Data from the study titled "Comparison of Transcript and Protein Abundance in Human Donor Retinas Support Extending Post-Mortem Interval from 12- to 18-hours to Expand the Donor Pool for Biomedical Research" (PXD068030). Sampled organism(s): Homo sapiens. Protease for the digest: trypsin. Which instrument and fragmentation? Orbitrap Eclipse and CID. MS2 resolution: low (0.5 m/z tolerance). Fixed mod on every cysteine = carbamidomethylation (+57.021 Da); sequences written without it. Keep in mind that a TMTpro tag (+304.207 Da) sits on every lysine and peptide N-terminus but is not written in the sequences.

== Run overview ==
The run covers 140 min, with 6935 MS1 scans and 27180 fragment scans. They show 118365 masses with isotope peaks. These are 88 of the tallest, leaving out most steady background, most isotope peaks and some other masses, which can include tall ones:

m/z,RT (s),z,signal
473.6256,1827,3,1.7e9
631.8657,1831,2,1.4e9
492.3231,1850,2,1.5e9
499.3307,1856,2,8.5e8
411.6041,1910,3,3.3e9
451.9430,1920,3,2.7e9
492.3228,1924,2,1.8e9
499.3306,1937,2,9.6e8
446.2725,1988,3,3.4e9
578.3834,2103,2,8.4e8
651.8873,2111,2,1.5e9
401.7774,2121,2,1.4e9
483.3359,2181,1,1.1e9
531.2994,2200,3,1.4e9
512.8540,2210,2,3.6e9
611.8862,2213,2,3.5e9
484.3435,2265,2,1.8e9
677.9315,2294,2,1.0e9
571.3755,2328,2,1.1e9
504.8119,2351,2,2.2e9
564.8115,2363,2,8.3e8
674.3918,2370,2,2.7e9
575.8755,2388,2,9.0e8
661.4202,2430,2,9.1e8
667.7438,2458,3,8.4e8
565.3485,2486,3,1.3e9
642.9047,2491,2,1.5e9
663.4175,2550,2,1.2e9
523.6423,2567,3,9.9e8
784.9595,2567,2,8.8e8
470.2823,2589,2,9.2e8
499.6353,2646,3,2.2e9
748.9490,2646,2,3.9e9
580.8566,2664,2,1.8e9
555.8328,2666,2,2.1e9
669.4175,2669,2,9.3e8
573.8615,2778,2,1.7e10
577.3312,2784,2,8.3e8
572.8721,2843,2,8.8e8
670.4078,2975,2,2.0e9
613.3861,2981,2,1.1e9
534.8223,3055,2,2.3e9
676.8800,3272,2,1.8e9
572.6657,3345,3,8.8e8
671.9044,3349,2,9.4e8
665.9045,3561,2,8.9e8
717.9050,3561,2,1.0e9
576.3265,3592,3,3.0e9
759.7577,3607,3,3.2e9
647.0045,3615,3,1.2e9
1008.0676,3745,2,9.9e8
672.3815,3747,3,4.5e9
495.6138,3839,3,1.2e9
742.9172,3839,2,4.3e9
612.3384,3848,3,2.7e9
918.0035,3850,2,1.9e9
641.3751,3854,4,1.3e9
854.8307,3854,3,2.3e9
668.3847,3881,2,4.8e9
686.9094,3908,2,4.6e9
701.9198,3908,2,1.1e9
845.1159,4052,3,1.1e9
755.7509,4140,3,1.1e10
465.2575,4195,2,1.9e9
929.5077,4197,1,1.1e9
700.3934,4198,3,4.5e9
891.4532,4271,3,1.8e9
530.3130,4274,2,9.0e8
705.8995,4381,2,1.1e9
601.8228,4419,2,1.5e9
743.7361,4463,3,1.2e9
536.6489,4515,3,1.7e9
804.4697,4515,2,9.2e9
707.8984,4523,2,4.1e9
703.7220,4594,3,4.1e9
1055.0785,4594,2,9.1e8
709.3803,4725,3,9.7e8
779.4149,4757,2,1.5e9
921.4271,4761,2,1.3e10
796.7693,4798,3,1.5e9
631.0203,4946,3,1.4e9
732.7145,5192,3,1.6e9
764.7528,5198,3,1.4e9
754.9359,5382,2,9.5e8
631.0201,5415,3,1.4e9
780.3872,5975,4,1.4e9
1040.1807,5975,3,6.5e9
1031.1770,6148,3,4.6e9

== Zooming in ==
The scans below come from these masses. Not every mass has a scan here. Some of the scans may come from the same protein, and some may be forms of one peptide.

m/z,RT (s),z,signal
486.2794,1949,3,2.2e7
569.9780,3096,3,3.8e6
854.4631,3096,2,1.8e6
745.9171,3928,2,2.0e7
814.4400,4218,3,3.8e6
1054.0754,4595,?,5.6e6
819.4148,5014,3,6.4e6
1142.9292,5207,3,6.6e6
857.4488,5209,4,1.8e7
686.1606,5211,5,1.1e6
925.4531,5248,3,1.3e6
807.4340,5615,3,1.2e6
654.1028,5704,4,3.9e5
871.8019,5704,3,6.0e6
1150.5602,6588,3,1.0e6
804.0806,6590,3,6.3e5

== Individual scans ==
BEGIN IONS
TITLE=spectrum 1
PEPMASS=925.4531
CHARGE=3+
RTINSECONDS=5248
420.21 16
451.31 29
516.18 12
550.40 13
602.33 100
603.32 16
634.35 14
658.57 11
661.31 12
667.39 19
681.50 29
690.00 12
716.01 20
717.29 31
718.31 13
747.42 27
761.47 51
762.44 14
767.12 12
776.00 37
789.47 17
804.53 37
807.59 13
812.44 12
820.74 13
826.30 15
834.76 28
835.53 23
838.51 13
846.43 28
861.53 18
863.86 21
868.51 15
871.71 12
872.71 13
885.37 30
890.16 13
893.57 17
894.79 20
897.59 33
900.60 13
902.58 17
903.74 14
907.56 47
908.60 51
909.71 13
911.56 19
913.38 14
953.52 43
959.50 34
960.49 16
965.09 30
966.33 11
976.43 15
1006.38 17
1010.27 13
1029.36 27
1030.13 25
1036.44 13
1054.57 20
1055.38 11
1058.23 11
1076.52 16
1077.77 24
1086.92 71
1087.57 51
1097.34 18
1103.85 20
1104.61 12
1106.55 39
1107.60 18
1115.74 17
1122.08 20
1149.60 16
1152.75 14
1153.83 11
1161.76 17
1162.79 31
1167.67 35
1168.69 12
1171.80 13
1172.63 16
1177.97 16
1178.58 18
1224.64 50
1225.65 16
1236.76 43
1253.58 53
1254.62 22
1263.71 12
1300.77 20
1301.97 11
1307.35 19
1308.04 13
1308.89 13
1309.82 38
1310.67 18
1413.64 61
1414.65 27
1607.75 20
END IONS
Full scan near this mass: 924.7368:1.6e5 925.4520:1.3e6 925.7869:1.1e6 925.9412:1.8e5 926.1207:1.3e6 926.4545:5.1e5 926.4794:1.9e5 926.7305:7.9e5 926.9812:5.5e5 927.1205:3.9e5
Fragment matches:
| m/z | ion |
|---|---|
| 420.21 | b1 |
| 602.33 | y5 |
| 603.32 | y5 iso1 |
| 634.35 | b3 |
| 681.50 | b10++ |
| 717.29 | y6 |
| 718.31 | y6 iso1 |
| 761.47 | b11++ |
| 776.00 | y12++ |
| 804.53 | y13++ |
| 838.51 | b5 |
| 846.43 | y7 |
| 908.60 | b13++ |
| 911.56 | y15++ |
| 953.52 | b6 |
| 959.50 | y8 |
| 960.49 | y8 iso1 |
| 965.09 | b14++ |
| 1054.57 | b7 |
| 1055.38 | b7 iso1 |
| 1086.92 | b16++ |
| 1106.55 | y9 |
| 1107.60 | y9 iso1 |
| 1115.74 | b17++ |
| 1149.60 | b8-H2O |
| 1167.67 | b8 |
| 1168.69 | b8 iso1 |
| 1177.97 | y20++ |
| 1224.64 | b9 |
| 1225.65 | b9 iso1 |
| 1236.76 | b19++ |
| 1253.58 | y10 |
| 1254.62 | y10 iso1 |
| 1300.77 | b20++ |
| 1413.64 | y11 |
| 1414.65 | y11 iso1 |
| 1607.75 | y13 |
Candidate: DTIGFDTLGHCFFLEDGIEQR - 99%
Source protein: Cell surface hyaluronidase CEMIP2 (CEMIP2, Q9UHN6)

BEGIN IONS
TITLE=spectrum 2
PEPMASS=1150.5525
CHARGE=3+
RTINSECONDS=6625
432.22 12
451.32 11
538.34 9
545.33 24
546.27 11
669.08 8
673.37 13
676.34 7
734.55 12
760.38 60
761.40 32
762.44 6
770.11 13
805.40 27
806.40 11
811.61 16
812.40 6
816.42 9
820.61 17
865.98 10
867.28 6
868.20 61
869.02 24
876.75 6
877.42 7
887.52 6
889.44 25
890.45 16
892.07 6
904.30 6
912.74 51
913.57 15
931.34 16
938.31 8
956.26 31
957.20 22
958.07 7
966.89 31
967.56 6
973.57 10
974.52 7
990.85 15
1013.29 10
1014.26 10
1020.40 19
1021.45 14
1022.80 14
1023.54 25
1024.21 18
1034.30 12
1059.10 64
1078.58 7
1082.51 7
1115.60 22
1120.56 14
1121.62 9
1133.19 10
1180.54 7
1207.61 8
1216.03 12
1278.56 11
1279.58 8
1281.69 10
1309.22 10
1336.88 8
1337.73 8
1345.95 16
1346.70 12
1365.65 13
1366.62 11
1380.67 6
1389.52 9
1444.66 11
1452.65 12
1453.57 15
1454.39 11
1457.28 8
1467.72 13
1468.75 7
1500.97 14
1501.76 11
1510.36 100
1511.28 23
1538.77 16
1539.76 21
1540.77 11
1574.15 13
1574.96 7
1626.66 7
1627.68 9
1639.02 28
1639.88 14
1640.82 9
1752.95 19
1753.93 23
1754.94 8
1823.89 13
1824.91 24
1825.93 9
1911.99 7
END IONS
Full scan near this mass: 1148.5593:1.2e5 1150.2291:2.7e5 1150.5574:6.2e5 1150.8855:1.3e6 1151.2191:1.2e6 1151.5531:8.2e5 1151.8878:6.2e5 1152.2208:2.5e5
Fragment matches:
| m/z | ion |
|---|---|
| 432.22 | y3 |
| 545.33 | y4 |
| 546.27 | y4 iso1 |
| 673.37 | y5 |
| 676.34 | b4 |
| 760.38 | y6 |
| 761.40 | y6 iso1 |
| 805.40 | b5 |
| 806.40 | b5 iso1 |
| 868.20 | b14-H2O++ |
| 877.42 | b14++ |
| 889.44 | y7 |
| 890.45 | y7 iso1 |
| 912.74 | b15++ |
| 956.26 | b16++ or y17++ |
| 973.57 | b7 |
| 974.52 | b7 iso1 |
| 1020.40 | y8 |
| 1021.45 | y8 iso1 |
| 1120.56 | b8 |
| 1121.62 | b8 iso1 |
| 1207.61 | b9 |
| 1278.56 | y10 |
| 1279.58 | y10 iso1 |
| 1345.95 | b23++ |
| 1365.65 | y11 |
| 1366.62 | y11 iso1 |
| 1452.65 | y12 |
| 1467.72 | b11 |
| 1468.75 | b11 iso1 |
| 1538.77 | b12 |
| 1539.76 | y13 |
| 1540.77 | y13 iso1 |
| 1626.66 | y14 |
| 1752.95 | b14 |
| 1753.93 | b14 iso1 |
| 1823.89 | b15 |
| 1911.99 | y17 |
Candidate: GEGQEPAFSFLATLASSSSEEMESQLQER - 99%
Source protein: E3 ubiquitin-protein ligase BRE1A (RNF20, Q5VTR2)

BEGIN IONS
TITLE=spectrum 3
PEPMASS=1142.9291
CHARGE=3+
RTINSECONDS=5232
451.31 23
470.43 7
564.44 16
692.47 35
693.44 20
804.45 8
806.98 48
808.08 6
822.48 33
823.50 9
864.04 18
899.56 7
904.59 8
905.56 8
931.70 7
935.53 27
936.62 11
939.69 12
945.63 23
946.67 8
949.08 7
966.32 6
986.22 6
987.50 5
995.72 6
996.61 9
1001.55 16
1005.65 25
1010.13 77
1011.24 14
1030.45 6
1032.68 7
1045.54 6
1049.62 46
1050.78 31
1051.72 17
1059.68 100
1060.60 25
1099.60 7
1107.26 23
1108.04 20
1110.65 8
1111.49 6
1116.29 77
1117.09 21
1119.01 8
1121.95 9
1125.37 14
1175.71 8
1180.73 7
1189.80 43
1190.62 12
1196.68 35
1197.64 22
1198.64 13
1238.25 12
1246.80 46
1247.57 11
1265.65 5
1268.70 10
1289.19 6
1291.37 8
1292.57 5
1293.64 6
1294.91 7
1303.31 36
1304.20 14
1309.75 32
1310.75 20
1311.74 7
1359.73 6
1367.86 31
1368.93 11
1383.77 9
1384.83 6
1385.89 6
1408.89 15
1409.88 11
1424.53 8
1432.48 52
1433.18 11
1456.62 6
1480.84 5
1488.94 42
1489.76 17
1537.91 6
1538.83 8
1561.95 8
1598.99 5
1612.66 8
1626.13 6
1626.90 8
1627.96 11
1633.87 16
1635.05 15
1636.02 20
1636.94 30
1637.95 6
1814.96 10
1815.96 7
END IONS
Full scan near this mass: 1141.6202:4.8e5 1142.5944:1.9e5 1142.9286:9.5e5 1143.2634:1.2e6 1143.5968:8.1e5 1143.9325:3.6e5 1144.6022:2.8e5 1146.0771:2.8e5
Fragment matches:
| m/z | ion |
|---|---|
| 451.31 | y1 |
| 470.43 | b3++ |
| 564.44 | y2 |
| 692.47 | b7++ |
| 693.44 | y3 |
| 804.45 | y4-H2O |
| 806.98 | b9++ |
| 822.48 | y4 |
| 823.50 | y4 iso1 |
| 864.04 | b10++ |
| 935.53 | y5 |
| 936.62 | y5 iso1 |
| 939.69 | b3 |
| 945.63 | b11++ |
| 1010.13 | b12++ |
| 1049.62 | y6 |
| 1050.78 | y6 iso1 |
| 1059.68 | b13++ |
| 1107.26 | b14-H2O++ or y16-NH3++ |
| 1116.29 | b14++ |
| 1189.80 | b15++ |
| 1196.68 | y7 |
| 1246.80 | b16++ |
| 1268.70 | b6 |
| 1303.31 | b17++ |
| 1309.75 | y8 |
| 1310.75 | y8 iso1 |
| 1367.86 | b18++ |
| 1383.77 | b7 |
| 1384.83 | b7 iso1 |
| 1408.89 | y9 |
| 1409.88 | y9 iso1 |
| 1432.48 | b19++ |
| 1488.94 | b20++ |
| 1537.91 | y10 |
| 1612.66 | b9 |
| 1814.96 | y12 |
| 1815.96 | y12 iso1 |
Candidate: SKDEEADNDNYEVLFNLEELK - 99%
Source protein: Prolyl endopeptidase-like (PREPL, Q4J6C6)

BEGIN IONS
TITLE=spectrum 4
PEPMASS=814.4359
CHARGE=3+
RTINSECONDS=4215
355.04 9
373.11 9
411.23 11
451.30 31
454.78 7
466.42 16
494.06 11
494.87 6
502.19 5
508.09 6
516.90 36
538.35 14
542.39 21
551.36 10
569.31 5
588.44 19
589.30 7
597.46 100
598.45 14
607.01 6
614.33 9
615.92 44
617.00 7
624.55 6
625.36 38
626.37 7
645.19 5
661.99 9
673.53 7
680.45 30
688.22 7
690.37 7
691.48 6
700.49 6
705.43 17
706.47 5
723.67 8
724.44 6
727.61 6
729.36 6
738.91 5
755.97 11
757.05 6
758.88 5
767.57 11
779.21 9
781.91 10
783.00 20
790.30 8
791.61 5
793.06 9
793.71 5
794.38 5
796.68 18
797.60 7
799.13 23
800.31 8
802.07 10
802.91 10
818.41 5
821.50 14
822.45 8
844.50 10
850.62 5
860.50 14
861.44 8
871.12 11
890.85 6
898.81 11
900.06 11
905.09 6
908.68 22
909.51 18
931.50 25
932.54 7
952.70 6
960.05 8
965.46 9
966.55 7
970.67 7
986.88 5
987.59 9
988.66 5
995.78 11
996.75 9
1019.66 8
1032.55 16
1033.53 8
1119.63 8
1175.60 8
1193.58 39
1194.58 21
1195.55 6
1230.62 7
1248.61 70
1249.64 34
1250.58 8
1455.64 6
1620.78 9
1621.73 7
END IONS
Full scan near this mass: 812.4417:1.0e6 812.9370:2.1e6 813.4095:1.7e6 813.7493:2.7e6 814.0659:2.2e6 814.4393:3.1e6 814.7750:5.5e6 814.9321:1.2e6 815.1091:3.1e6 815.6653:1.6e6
Fragment matches:
| m/z | ion |
|---|---|
| 411.23 | y5++ |
| 451.30 | y1 |
| 454.78 | y6++ |
| 466.42 | b6++ |
| 516.90 | b7++ |
| 538.35 | y2 |
| 588.44 | y9-H2O++ |
| 597.46 | y9++ |
| 615.92 | b9-H2O++ |
| 625.36 | y3 |
| 626.37 | y3 iso1 |
| 661.99 | y10++ |
| 673.53 | b10++ |
| 705.43 | b4 or y11++ |
| 738.91 | b11++ |
| 755.97 | y12++ |
| 767.57 | b12++ |
| 802.07 | b13-H2O++ |
| 818.41 | b5 |
| 821.50 | y5 |
| 822.45 | y5 iso1 |
| 900.06 | b15-H2O++ |
| 931.50 | b6 |
| 932.54 | b6 iso1 |
| 952.70 | b16++ |
| 965.46 | y7 |
| 966.55 | y7 iso1 |
| 1032.55 | b7 |
| 1033.53 | b7 iso1 |
| 1119.63 | b8 |
| 1175.60 | y9-H2O |
| 1193.58 | y9 |
| 1194.58 | y9 iso1 |
| 1230.62 | b9-H2O |
| 1248.61 | b9 |
| 1249.64 | b9 iso1 |
| 1620.78 | b13 |
| 1621.73 | b13 iso1 |
Candidate: EVDGLLTSEPMGSPVSSK - 90%
Source protein: Ataxin-2-like protein (ATXN2L, Q8WWM7)

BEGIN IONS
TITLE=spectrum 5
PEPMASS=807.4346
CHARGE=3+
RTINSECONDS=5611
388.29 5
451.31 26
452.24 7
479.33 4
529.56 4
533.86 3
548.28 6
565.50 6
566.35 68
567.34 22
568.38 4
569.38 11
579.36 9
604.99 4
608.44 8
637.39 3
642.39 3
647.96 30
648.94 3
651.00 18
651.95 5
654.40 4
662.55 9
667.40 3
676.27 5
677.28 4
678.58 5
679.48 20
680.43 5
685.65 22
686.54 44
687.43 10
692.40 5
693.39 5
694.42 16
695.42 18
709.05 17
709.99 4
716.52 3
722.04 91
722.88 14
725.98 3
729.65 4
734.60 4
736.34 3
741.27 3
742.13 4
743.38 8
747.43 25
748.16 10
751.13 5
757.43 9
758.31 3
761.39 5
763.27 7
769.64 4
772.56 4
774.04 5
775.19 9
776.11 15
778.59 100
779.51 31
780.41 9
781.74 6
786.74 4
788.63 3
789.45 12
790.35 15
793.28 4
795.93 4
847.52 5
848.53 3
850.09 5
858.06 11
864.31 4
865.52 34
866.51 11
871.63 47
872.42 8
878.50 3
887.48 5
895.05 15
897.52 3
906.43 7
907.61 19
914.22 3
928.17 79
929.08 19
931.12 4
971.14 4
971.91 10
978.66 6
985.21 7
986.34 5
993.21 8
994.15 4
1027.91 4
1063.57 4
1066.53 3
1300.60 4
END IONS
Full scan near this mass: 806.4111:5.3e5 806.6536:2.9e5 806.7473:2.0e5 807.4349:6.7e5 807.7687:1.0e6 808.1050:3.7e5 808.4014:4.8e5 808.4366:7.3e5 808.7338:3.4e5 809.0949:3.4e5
Fragment matches:
| m/z | ion |
|---|---|
| 451.31 | y1 |
| 452.24 | y1 iso1 |
| 566.35 | y2 |
| 567.34 | y2 iso1 |
| 569.38 | b8++ |
| 651.00 | b9++ |
| 679.48 | y3 |
| 680.43 | y3 iso1 |
| 686.54 | b10++ |
| 722.04 | b11++ |
| 734.60 | y11++ |
| 778.59 | b12++ |
| 847.52 | y5-H2O |
| 865.52 | y5 |
| 866.51 | y5 iso1 |
| 871.63 | b14++ |
| 928.17 | b15++ |
| 978.66 | y6 |
| 1066.53 | b7 |
| 1300.60 | b9 |
Candidate: DMTTAEIAYAAIGEIDK - 90%
Source protein: Intraflagellar transport protein 80 homolog (IFT80, Q9P2H3)

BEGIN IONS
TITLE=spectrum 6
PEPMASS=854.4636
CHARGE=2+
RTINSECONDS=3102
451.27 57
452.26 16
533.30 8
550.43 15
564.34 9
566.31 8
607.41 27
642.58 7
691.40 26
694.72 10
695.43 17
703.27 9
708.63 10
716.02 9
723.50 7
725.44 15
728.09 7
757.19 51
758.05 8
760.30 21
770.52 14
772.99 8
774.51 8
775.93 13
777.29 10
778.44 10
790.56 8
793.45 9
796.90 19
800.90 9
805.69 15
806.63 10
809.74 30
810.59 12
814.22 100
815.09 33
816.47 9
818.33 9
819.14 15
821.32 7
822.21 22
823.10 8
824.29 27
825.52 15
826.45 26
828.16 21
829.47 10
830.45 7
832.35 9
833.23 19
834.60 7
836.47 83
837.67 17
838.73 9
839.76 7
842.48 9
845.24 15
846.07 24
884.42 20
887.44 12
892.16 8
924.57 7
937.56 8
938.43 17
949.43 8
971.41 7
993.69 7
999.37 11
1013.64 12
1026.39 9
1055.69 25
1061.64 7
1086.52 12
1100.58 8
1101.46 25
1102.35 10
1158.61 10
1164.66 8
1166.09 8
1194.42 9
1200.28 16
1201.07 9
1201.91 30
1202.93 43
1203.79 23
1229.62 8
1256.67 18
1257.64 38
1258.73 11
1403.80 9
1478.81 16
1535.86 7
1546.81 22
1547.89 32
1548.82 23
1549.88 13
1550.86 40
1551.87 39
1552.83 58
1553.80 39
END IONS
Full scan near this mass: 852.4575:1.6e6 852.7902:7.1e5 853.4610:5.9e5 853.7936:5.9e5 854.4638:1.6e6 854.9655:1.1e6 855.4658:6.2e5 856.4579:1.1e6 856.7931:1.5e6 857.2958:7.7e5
Fragment matches:
| m/z | ion |
|---|---|
| 451.27 | y1 |
| 452.26 | b1 |
| 533.30 | y2-NH3 |
| 550.43 | y2 |
| 566.31 | b2 |
| 607.41 | y3 |
| 695.43 | b3 |
| 770.52 | y4 |
| 824.29 | b4 |
| 884.42 | y5 |
| 938.43 | b5 |
| 1013.64 | y6 |
| 1101.46 | b6 |
| 1102.35 | b6 iso1 |
| 1158.61 | b7 |
| 1229.62 | a8 |
| 1256.67 | y8 |
| 1257.64 | b8 |
| 1258.73 | b8 iso1 |
Candidate: FNEENYGVK - 99%
Source protein: Ataxin-2-like protein (ATXN2L, Q8WWM7)

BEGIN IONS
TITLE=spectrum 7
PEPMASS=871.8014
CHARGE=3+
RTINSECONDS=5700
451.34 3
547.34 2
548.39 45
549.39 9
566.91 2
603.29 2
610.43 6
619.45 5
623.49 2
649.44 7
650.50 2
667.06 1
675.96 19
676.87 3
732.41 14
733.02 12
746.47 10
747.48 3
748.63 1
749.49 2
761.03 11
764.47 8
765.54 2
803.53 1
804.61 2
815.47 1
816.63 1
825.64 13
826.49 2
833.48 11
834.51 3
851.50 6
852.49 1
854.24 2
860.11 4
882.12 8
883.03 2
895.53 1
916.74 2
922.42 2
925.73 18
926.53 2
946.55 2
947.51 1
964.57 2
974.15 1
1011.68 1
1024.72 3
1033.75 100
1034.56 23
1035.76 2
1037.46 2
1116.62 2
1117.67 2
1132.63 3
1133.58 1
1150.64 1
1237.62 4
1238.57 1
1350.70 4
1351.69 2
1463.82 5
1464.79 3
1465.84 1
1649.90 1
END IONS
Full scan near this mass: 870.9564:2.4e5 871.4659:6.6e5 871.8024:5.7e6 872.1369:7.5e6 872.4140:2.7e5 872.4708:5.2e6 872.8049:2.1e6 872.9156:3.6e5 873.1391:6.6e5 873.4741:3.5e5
Fragment matches:
| m/z | ion |
|---|---|
| 451.34 | y1 |
| 547.34 | y7++ |
| 548.39 | y2 |
| 549.39 | y2 iso1 |
| 649.44 | y3 |
| 650.50 | y3 iso1 |
| 675.96 | b9++ |
| 732.41 | b10++ |
| 746.47 | y4-H2O |
| 761.03 | b11++ |
| 764.47 | y4 |
| 765.54 | y4 iso1 |
| 825.64 | b12++ |
| 833.48 | y5-H2O |
| 851.50 | y5 |
| 852.49 | y5 iso1 |
| 882.12 | b13++ |
| 925.73 | b14++ |
| 946.55 | y6-H2O |
| 947.51 | y6-H2O iso1 |
| 964.57 | y6 |
| 1024.72 | b16-H2O++ |
| 1033.75 | b16++ |
| 1037.46 | b6 |
| 1132.63 | y8-H2O |
| 1133.58 | y8-H2O iso1 |
| 1237.62 | b8 |
| 1238.57 | b8 iso1 |
| 1350.70 | b9 |
| 1351.69 | b9 iso1 |
| 1463.82 | b10 |
| 1464.79 | b10 iso1 |
| 1649.90 | b12 |
Candidate: TSENWDSLLLGELSDTPK - 99%
Source protein: PHD finger protein 1 (PHF1, O43189)

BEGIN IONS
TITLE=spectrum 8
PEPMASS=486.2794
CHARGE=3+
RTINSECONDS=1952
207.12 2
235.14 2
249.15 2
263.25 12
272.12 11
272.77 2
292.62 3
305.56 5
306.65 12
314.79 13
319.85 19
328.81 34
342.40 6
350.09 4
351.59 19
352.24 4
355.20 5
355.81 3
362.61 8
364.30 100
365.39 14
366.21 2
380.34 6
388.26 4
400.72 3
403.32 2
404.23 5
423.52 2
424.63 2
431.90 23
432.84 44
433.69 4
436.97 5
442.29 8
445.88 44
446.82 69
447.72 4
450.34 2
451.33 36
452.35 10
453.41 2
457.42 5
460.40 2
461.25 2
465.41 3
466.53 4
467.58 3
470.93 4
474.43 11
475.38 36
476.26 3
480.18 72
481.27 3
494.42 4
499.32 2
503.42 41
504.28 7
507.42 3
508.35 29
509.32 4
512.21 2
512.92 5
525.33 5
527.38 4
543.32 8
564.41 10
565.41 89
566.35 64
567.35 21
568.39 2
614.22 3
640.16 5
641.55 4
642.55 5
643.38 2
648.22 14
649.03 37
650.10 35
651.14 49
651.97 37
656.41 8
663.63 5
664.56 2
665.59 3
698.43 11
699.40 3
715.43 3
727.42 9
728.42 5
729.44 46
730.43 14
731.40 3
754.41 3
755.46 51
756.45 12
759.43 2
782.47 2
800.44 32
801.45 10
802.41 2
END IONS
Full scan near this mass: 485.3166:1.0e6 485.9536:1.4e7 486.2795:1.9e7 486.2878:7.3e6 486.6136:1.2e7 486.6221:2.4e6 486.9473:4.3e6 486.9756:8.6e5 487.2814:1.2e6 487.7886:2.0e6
Fragment matches:
| m/z | ion |
|---|---|
| 351.59 | y4++ |
| 404.23 | b1 |
| 445.88 | y6++ |
| 446.82 | b5++ |
| 451.33 | y1 |
| 452.35 | y1 iso1 |
| 475.38 | b6++ |
| 508.35 | y2 |
| 509.32 | y2 iso1 |
| 565.41 | y3 |
| 698.43 | b3 |
| 699.40 | b3 iso1 |
| 755.46 | b4 |
| 756.45 | b4 iso1 |
| 759.43 | y5 |
Candidate: VYMGHGGK - 99%
Source protein: Cytosolic non-specific dipeptidase (CNDP2, Q96KP4)

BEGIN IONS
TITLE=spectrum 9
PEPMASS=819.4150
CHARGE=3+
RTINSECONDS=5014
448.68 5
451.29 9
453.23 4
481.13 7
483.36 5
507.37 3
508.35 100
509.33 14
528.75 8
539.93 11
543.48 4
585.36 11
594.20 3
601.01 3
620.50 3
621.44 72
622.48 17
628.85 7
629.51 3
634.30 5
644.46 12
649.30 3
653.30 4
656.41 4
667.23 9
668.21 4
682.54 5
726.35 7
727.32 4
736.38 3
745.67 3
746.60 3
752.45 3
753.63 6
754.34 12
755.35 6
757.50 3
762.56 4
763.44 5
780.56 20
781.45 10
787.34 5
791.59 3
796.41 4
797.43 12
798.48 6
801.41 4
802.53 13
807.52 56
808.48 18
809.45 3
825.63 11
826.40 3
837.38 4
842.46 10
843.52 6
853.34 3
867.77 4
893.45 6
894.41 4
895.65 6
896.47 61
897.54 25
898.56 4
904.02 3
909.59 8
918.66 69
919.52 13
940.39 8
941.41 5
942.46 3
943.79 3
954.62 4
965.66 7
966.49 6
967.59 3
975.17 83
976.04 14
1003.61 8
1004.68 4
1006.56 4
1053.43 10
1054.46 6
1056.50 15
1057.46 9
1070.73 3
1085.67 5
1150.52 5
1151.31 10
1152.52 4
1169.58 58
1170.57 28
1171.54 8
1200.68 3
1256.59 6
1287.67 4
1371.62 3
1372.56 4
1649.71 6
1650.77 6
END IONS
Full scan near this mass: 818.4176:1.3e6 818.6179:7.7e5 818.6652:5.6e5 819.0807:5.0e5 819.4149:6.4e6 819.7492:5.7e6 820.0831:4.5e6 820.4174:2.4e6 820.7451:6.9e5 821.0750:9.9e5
Fragment matches:
| m/z | ion |
|---|---|
| 451.29 | y1 |
| 508.35 | y2 |
| 509.33 | y2 iso1 |
| 585.36 | b7++ |
| 601.01 | y7++ |
| 621.44 | y3 |
| 622.48 | y3 iso1 |
| 628.85 | b8++ |
| 634.30 | b3 |
| 644.46 | y8++ |
| 797.43 | b4 |
| 798.48 | b4 iso1 |
| 807.52 | y4 |
| 808.48 | y4 iso1 |
| 825.63 | b11++ |
| 896.47 | b5 |
| 897.54 | b5 iso1 |
| 909.59 | b12-H2O++ |
| 918.66 | b12++ |
| 975.17 | b13++ |
| 1003.61 | b14++ |
| 1056.50 | b6 |
| 1057.46 | b6 iso1 |
| 1085.67 | y6 |
| 1169.58 | b7 |
| 1170.57 | b7 iso1 |
| 1200.68 | y7 |
| 1256.59 | b8 |
| 1287.67 | y8 |
| 1371.62 | b9 |
| 1649.71 | b11 |
| 1650.77 | b11 iso1 |
Candidate: DVDYVCISDN[+0.9840]YWLGK - 95%
Source protein: Cytosolic non-specific dipeptidase (CNDP2, Q96KP4)

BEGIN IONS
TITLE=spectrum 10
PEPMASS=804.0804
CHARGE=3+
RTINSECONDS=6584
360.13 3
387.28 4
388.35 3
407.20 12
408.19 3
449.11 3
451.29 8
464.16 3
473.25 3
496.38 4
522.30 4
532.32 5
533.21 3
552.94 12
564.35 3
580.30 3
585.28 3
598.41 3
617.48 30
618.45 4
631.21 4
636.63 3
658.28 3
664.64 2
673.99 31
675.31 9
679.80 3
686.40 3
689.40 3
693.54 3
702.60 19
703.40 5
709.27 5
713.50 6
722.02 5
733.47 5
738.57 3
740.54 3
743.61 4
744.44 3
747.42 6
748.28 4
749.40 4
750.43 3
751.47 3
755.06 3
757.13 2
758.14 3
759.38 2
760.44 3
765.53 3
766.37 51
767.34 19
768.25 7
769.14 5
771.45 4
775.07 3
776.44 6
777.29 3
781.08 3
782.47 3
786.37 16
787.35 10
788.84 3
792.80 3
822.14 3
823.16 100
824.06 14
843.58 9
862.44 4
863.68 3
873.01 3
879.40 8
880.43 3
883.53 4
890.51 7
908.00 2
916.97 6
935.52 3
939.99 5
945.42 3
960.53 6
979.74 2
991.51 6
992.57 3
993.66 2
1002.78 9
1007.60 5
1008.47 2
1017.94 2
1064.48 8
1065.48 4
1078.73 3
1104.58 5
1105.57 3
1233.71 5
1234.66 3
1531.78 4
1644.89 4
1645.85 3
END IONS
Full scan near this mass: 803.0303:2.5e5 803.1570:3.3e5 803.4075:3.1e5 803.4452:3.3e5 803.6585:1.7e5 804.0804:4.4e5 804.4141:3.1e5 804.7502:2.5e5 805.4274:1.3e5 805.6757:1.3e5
Fragment matches:
| m/z | ion |
|---|---|
| 407.20 | y3 |
| 408.19 | y3 iso1 |
| 522.30 | y4 |
| 552.94 | b7++ |
| 564.35 | b2 |
| 617.48 | b8++ or b3-H2O |
| 673.99 | b9++ |
| 702.60 | b10++ |
| 749.40 | b4 |
| 766.37 | y6 |
| 767.34 | y6 iso1 |
| 823.16 | b12++ |
| 879.40 | y7 |
| 880.43 | y7 iso1 |
| 991.51 | b6 |
| 992.57 | b6 iso1 |
| 1002.78 | b15++ |
| 1007.60 | y8 |
| 1008.47 | y8 iso1 |
| 1064.48 | y9 |
| 1065.48 | y9 iso1 |
| 1104.58 | b7 |
| 1105.57 | b7 iso1 |
| 1233.71 | b8 |
| 1234.66 | b8 iso1 |
| 1531.78 | b11 |
| 1644.89 | b12 |
| 1645.85 | b12 iso1 |
Candidate: QMANLEIELGQLPFDPQY - 99%
Source protein: Isoform 3 of Cell cycle progression protein 1 (CCPG1, Q9ULG6-3)

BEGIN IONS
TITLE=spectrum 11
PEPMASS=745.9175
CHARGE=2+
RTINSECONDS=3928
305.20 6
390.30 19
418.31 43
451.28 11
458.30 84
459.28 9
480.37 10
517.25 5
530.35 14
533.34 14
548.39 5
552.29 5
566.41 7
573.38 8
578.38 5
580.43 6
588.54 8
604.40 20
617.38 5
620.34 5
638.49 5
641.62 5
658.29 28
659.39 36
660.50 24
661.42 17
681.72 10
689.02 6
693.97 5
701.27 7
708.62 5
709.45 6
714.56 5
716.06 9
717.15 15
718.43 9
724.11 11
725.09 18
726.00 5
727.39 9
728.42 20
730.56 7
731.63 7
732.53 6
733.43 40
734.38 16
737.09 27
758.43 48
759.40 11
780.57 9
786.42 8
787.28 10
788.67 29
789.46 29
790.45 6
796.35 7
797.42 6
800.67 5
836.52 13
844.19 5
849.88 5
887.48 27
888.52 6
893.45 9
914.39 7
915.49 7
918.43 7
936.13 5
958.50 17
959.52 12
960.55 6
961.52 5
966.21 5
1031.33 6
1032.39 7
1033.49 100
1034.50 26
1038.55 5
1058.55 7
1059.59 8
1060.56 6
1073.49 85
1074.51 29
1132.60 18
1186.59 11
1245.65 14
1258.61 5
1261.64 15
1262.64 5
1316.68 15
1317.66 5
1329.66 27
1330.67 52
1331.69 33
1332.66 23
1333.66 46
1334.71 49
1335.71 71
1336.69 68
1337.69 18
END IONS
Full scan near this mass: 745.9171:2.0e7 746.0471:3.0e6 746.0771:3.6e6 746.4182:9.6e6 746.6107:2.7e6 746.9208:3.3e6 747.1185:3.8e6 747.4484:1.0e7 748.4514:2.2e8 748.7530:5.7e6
Fragment matches:
| m/z | ion |
|---|---|
| 390.30 | a1 |
| 418.31 | b1 |
| 458.30 | y4 |
| 459.28 | y4 iso1 |
| 573.38 | y5 |
| 604.40 | b2 |
| 733.43 | b3 |
| 734.38 | b3 iso1 |
| 737.09 | p-H2O++ |
| 758.43 | y7 |
| 759.40 | y7 iso1 |
| 790.45 | b4 |
| 887.48 | y8 |
| 888.52 | y8 iso1 |
| 918.43 | b5 |
| 1033.49 | b6 |
| 1034.50 | b6 iso1 |
| 1073.49 | y9 |
| 1074.51 | y9 iso1 |
| 1132.60 | b7 |
| 1245.65 | b8 |
| 1316.68 | b9 |
| 1317.66 | b9 iso1 |
Candidate: LWEGQDVLAR - 99%
Source protein: PHD finger protein 1 (PHF1, O43189)

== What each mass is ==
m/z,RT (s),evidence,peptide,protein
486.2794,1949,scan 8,VYMGHGGK,CNDP2
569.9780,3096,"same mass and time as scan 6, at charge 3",FNEENYGVK,ATXN2L
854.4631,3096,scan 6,FNEENYGVK,ATXN2L
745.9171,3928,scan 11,LWEGQDVLAR,PHF1
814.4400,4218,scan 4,EVDGLLTSEPMGSPVSSK,ATXN2L
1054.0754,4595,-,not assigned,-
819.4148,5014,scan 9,DVDYVCISDN[+0.9840]YWLGK,CNDP2
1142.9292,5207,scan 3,SKDEEADNDNYEVLFNLEELK,PREPL
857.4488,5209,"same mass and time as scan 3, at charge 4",SKDEEADNDNYEVLFNLEELK,PREPL
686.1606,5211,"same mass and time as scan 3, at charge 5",SKDEEADNDNYEVLFNLEELK,PREPL
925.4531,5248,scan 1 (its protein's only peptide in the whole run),DTIGFDTLGHCFFLEDGIEQR,CEMIP2 (rests on one peptide)
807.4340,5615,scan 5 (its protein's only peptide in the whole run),DMTTAEIAYAAIGEIDK,IFT80 (rests on one peptide)
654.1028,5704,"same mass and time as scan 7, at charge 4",TSENWDSLLLGELSDTPK,PHF1
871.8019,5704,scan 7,TSENWDSLLLGELSDTPK,PHF1
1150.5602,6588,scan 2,GEGQEPAFSFLATLASSSSEEMESQLQER,RNF20
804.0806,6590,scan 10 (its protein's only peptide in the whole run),QMANLEIELGQLPFDPQY,CCPG1 (rests on one peptide)

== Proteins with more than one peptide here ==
- Scans 4 and 6: 2 peptides of Ataxin-2-like protein (ATXN2L, Q8WWM7). These scans cover residues 259-267 and 582-599 of its 1075 residues.
- Scans 7 and 11: 2 peptides of PHD finger protein 1 (PHF1, O43189). These scans cover residues 31-40 and 281-298 of its 567 residues.
- Scans 8 and 9: 2 peptides of Cytosolic non-specific dipeptidase (CNDP2, Q96KP4). These scans cover residues 187-201 and 376-383 of its 475 residues.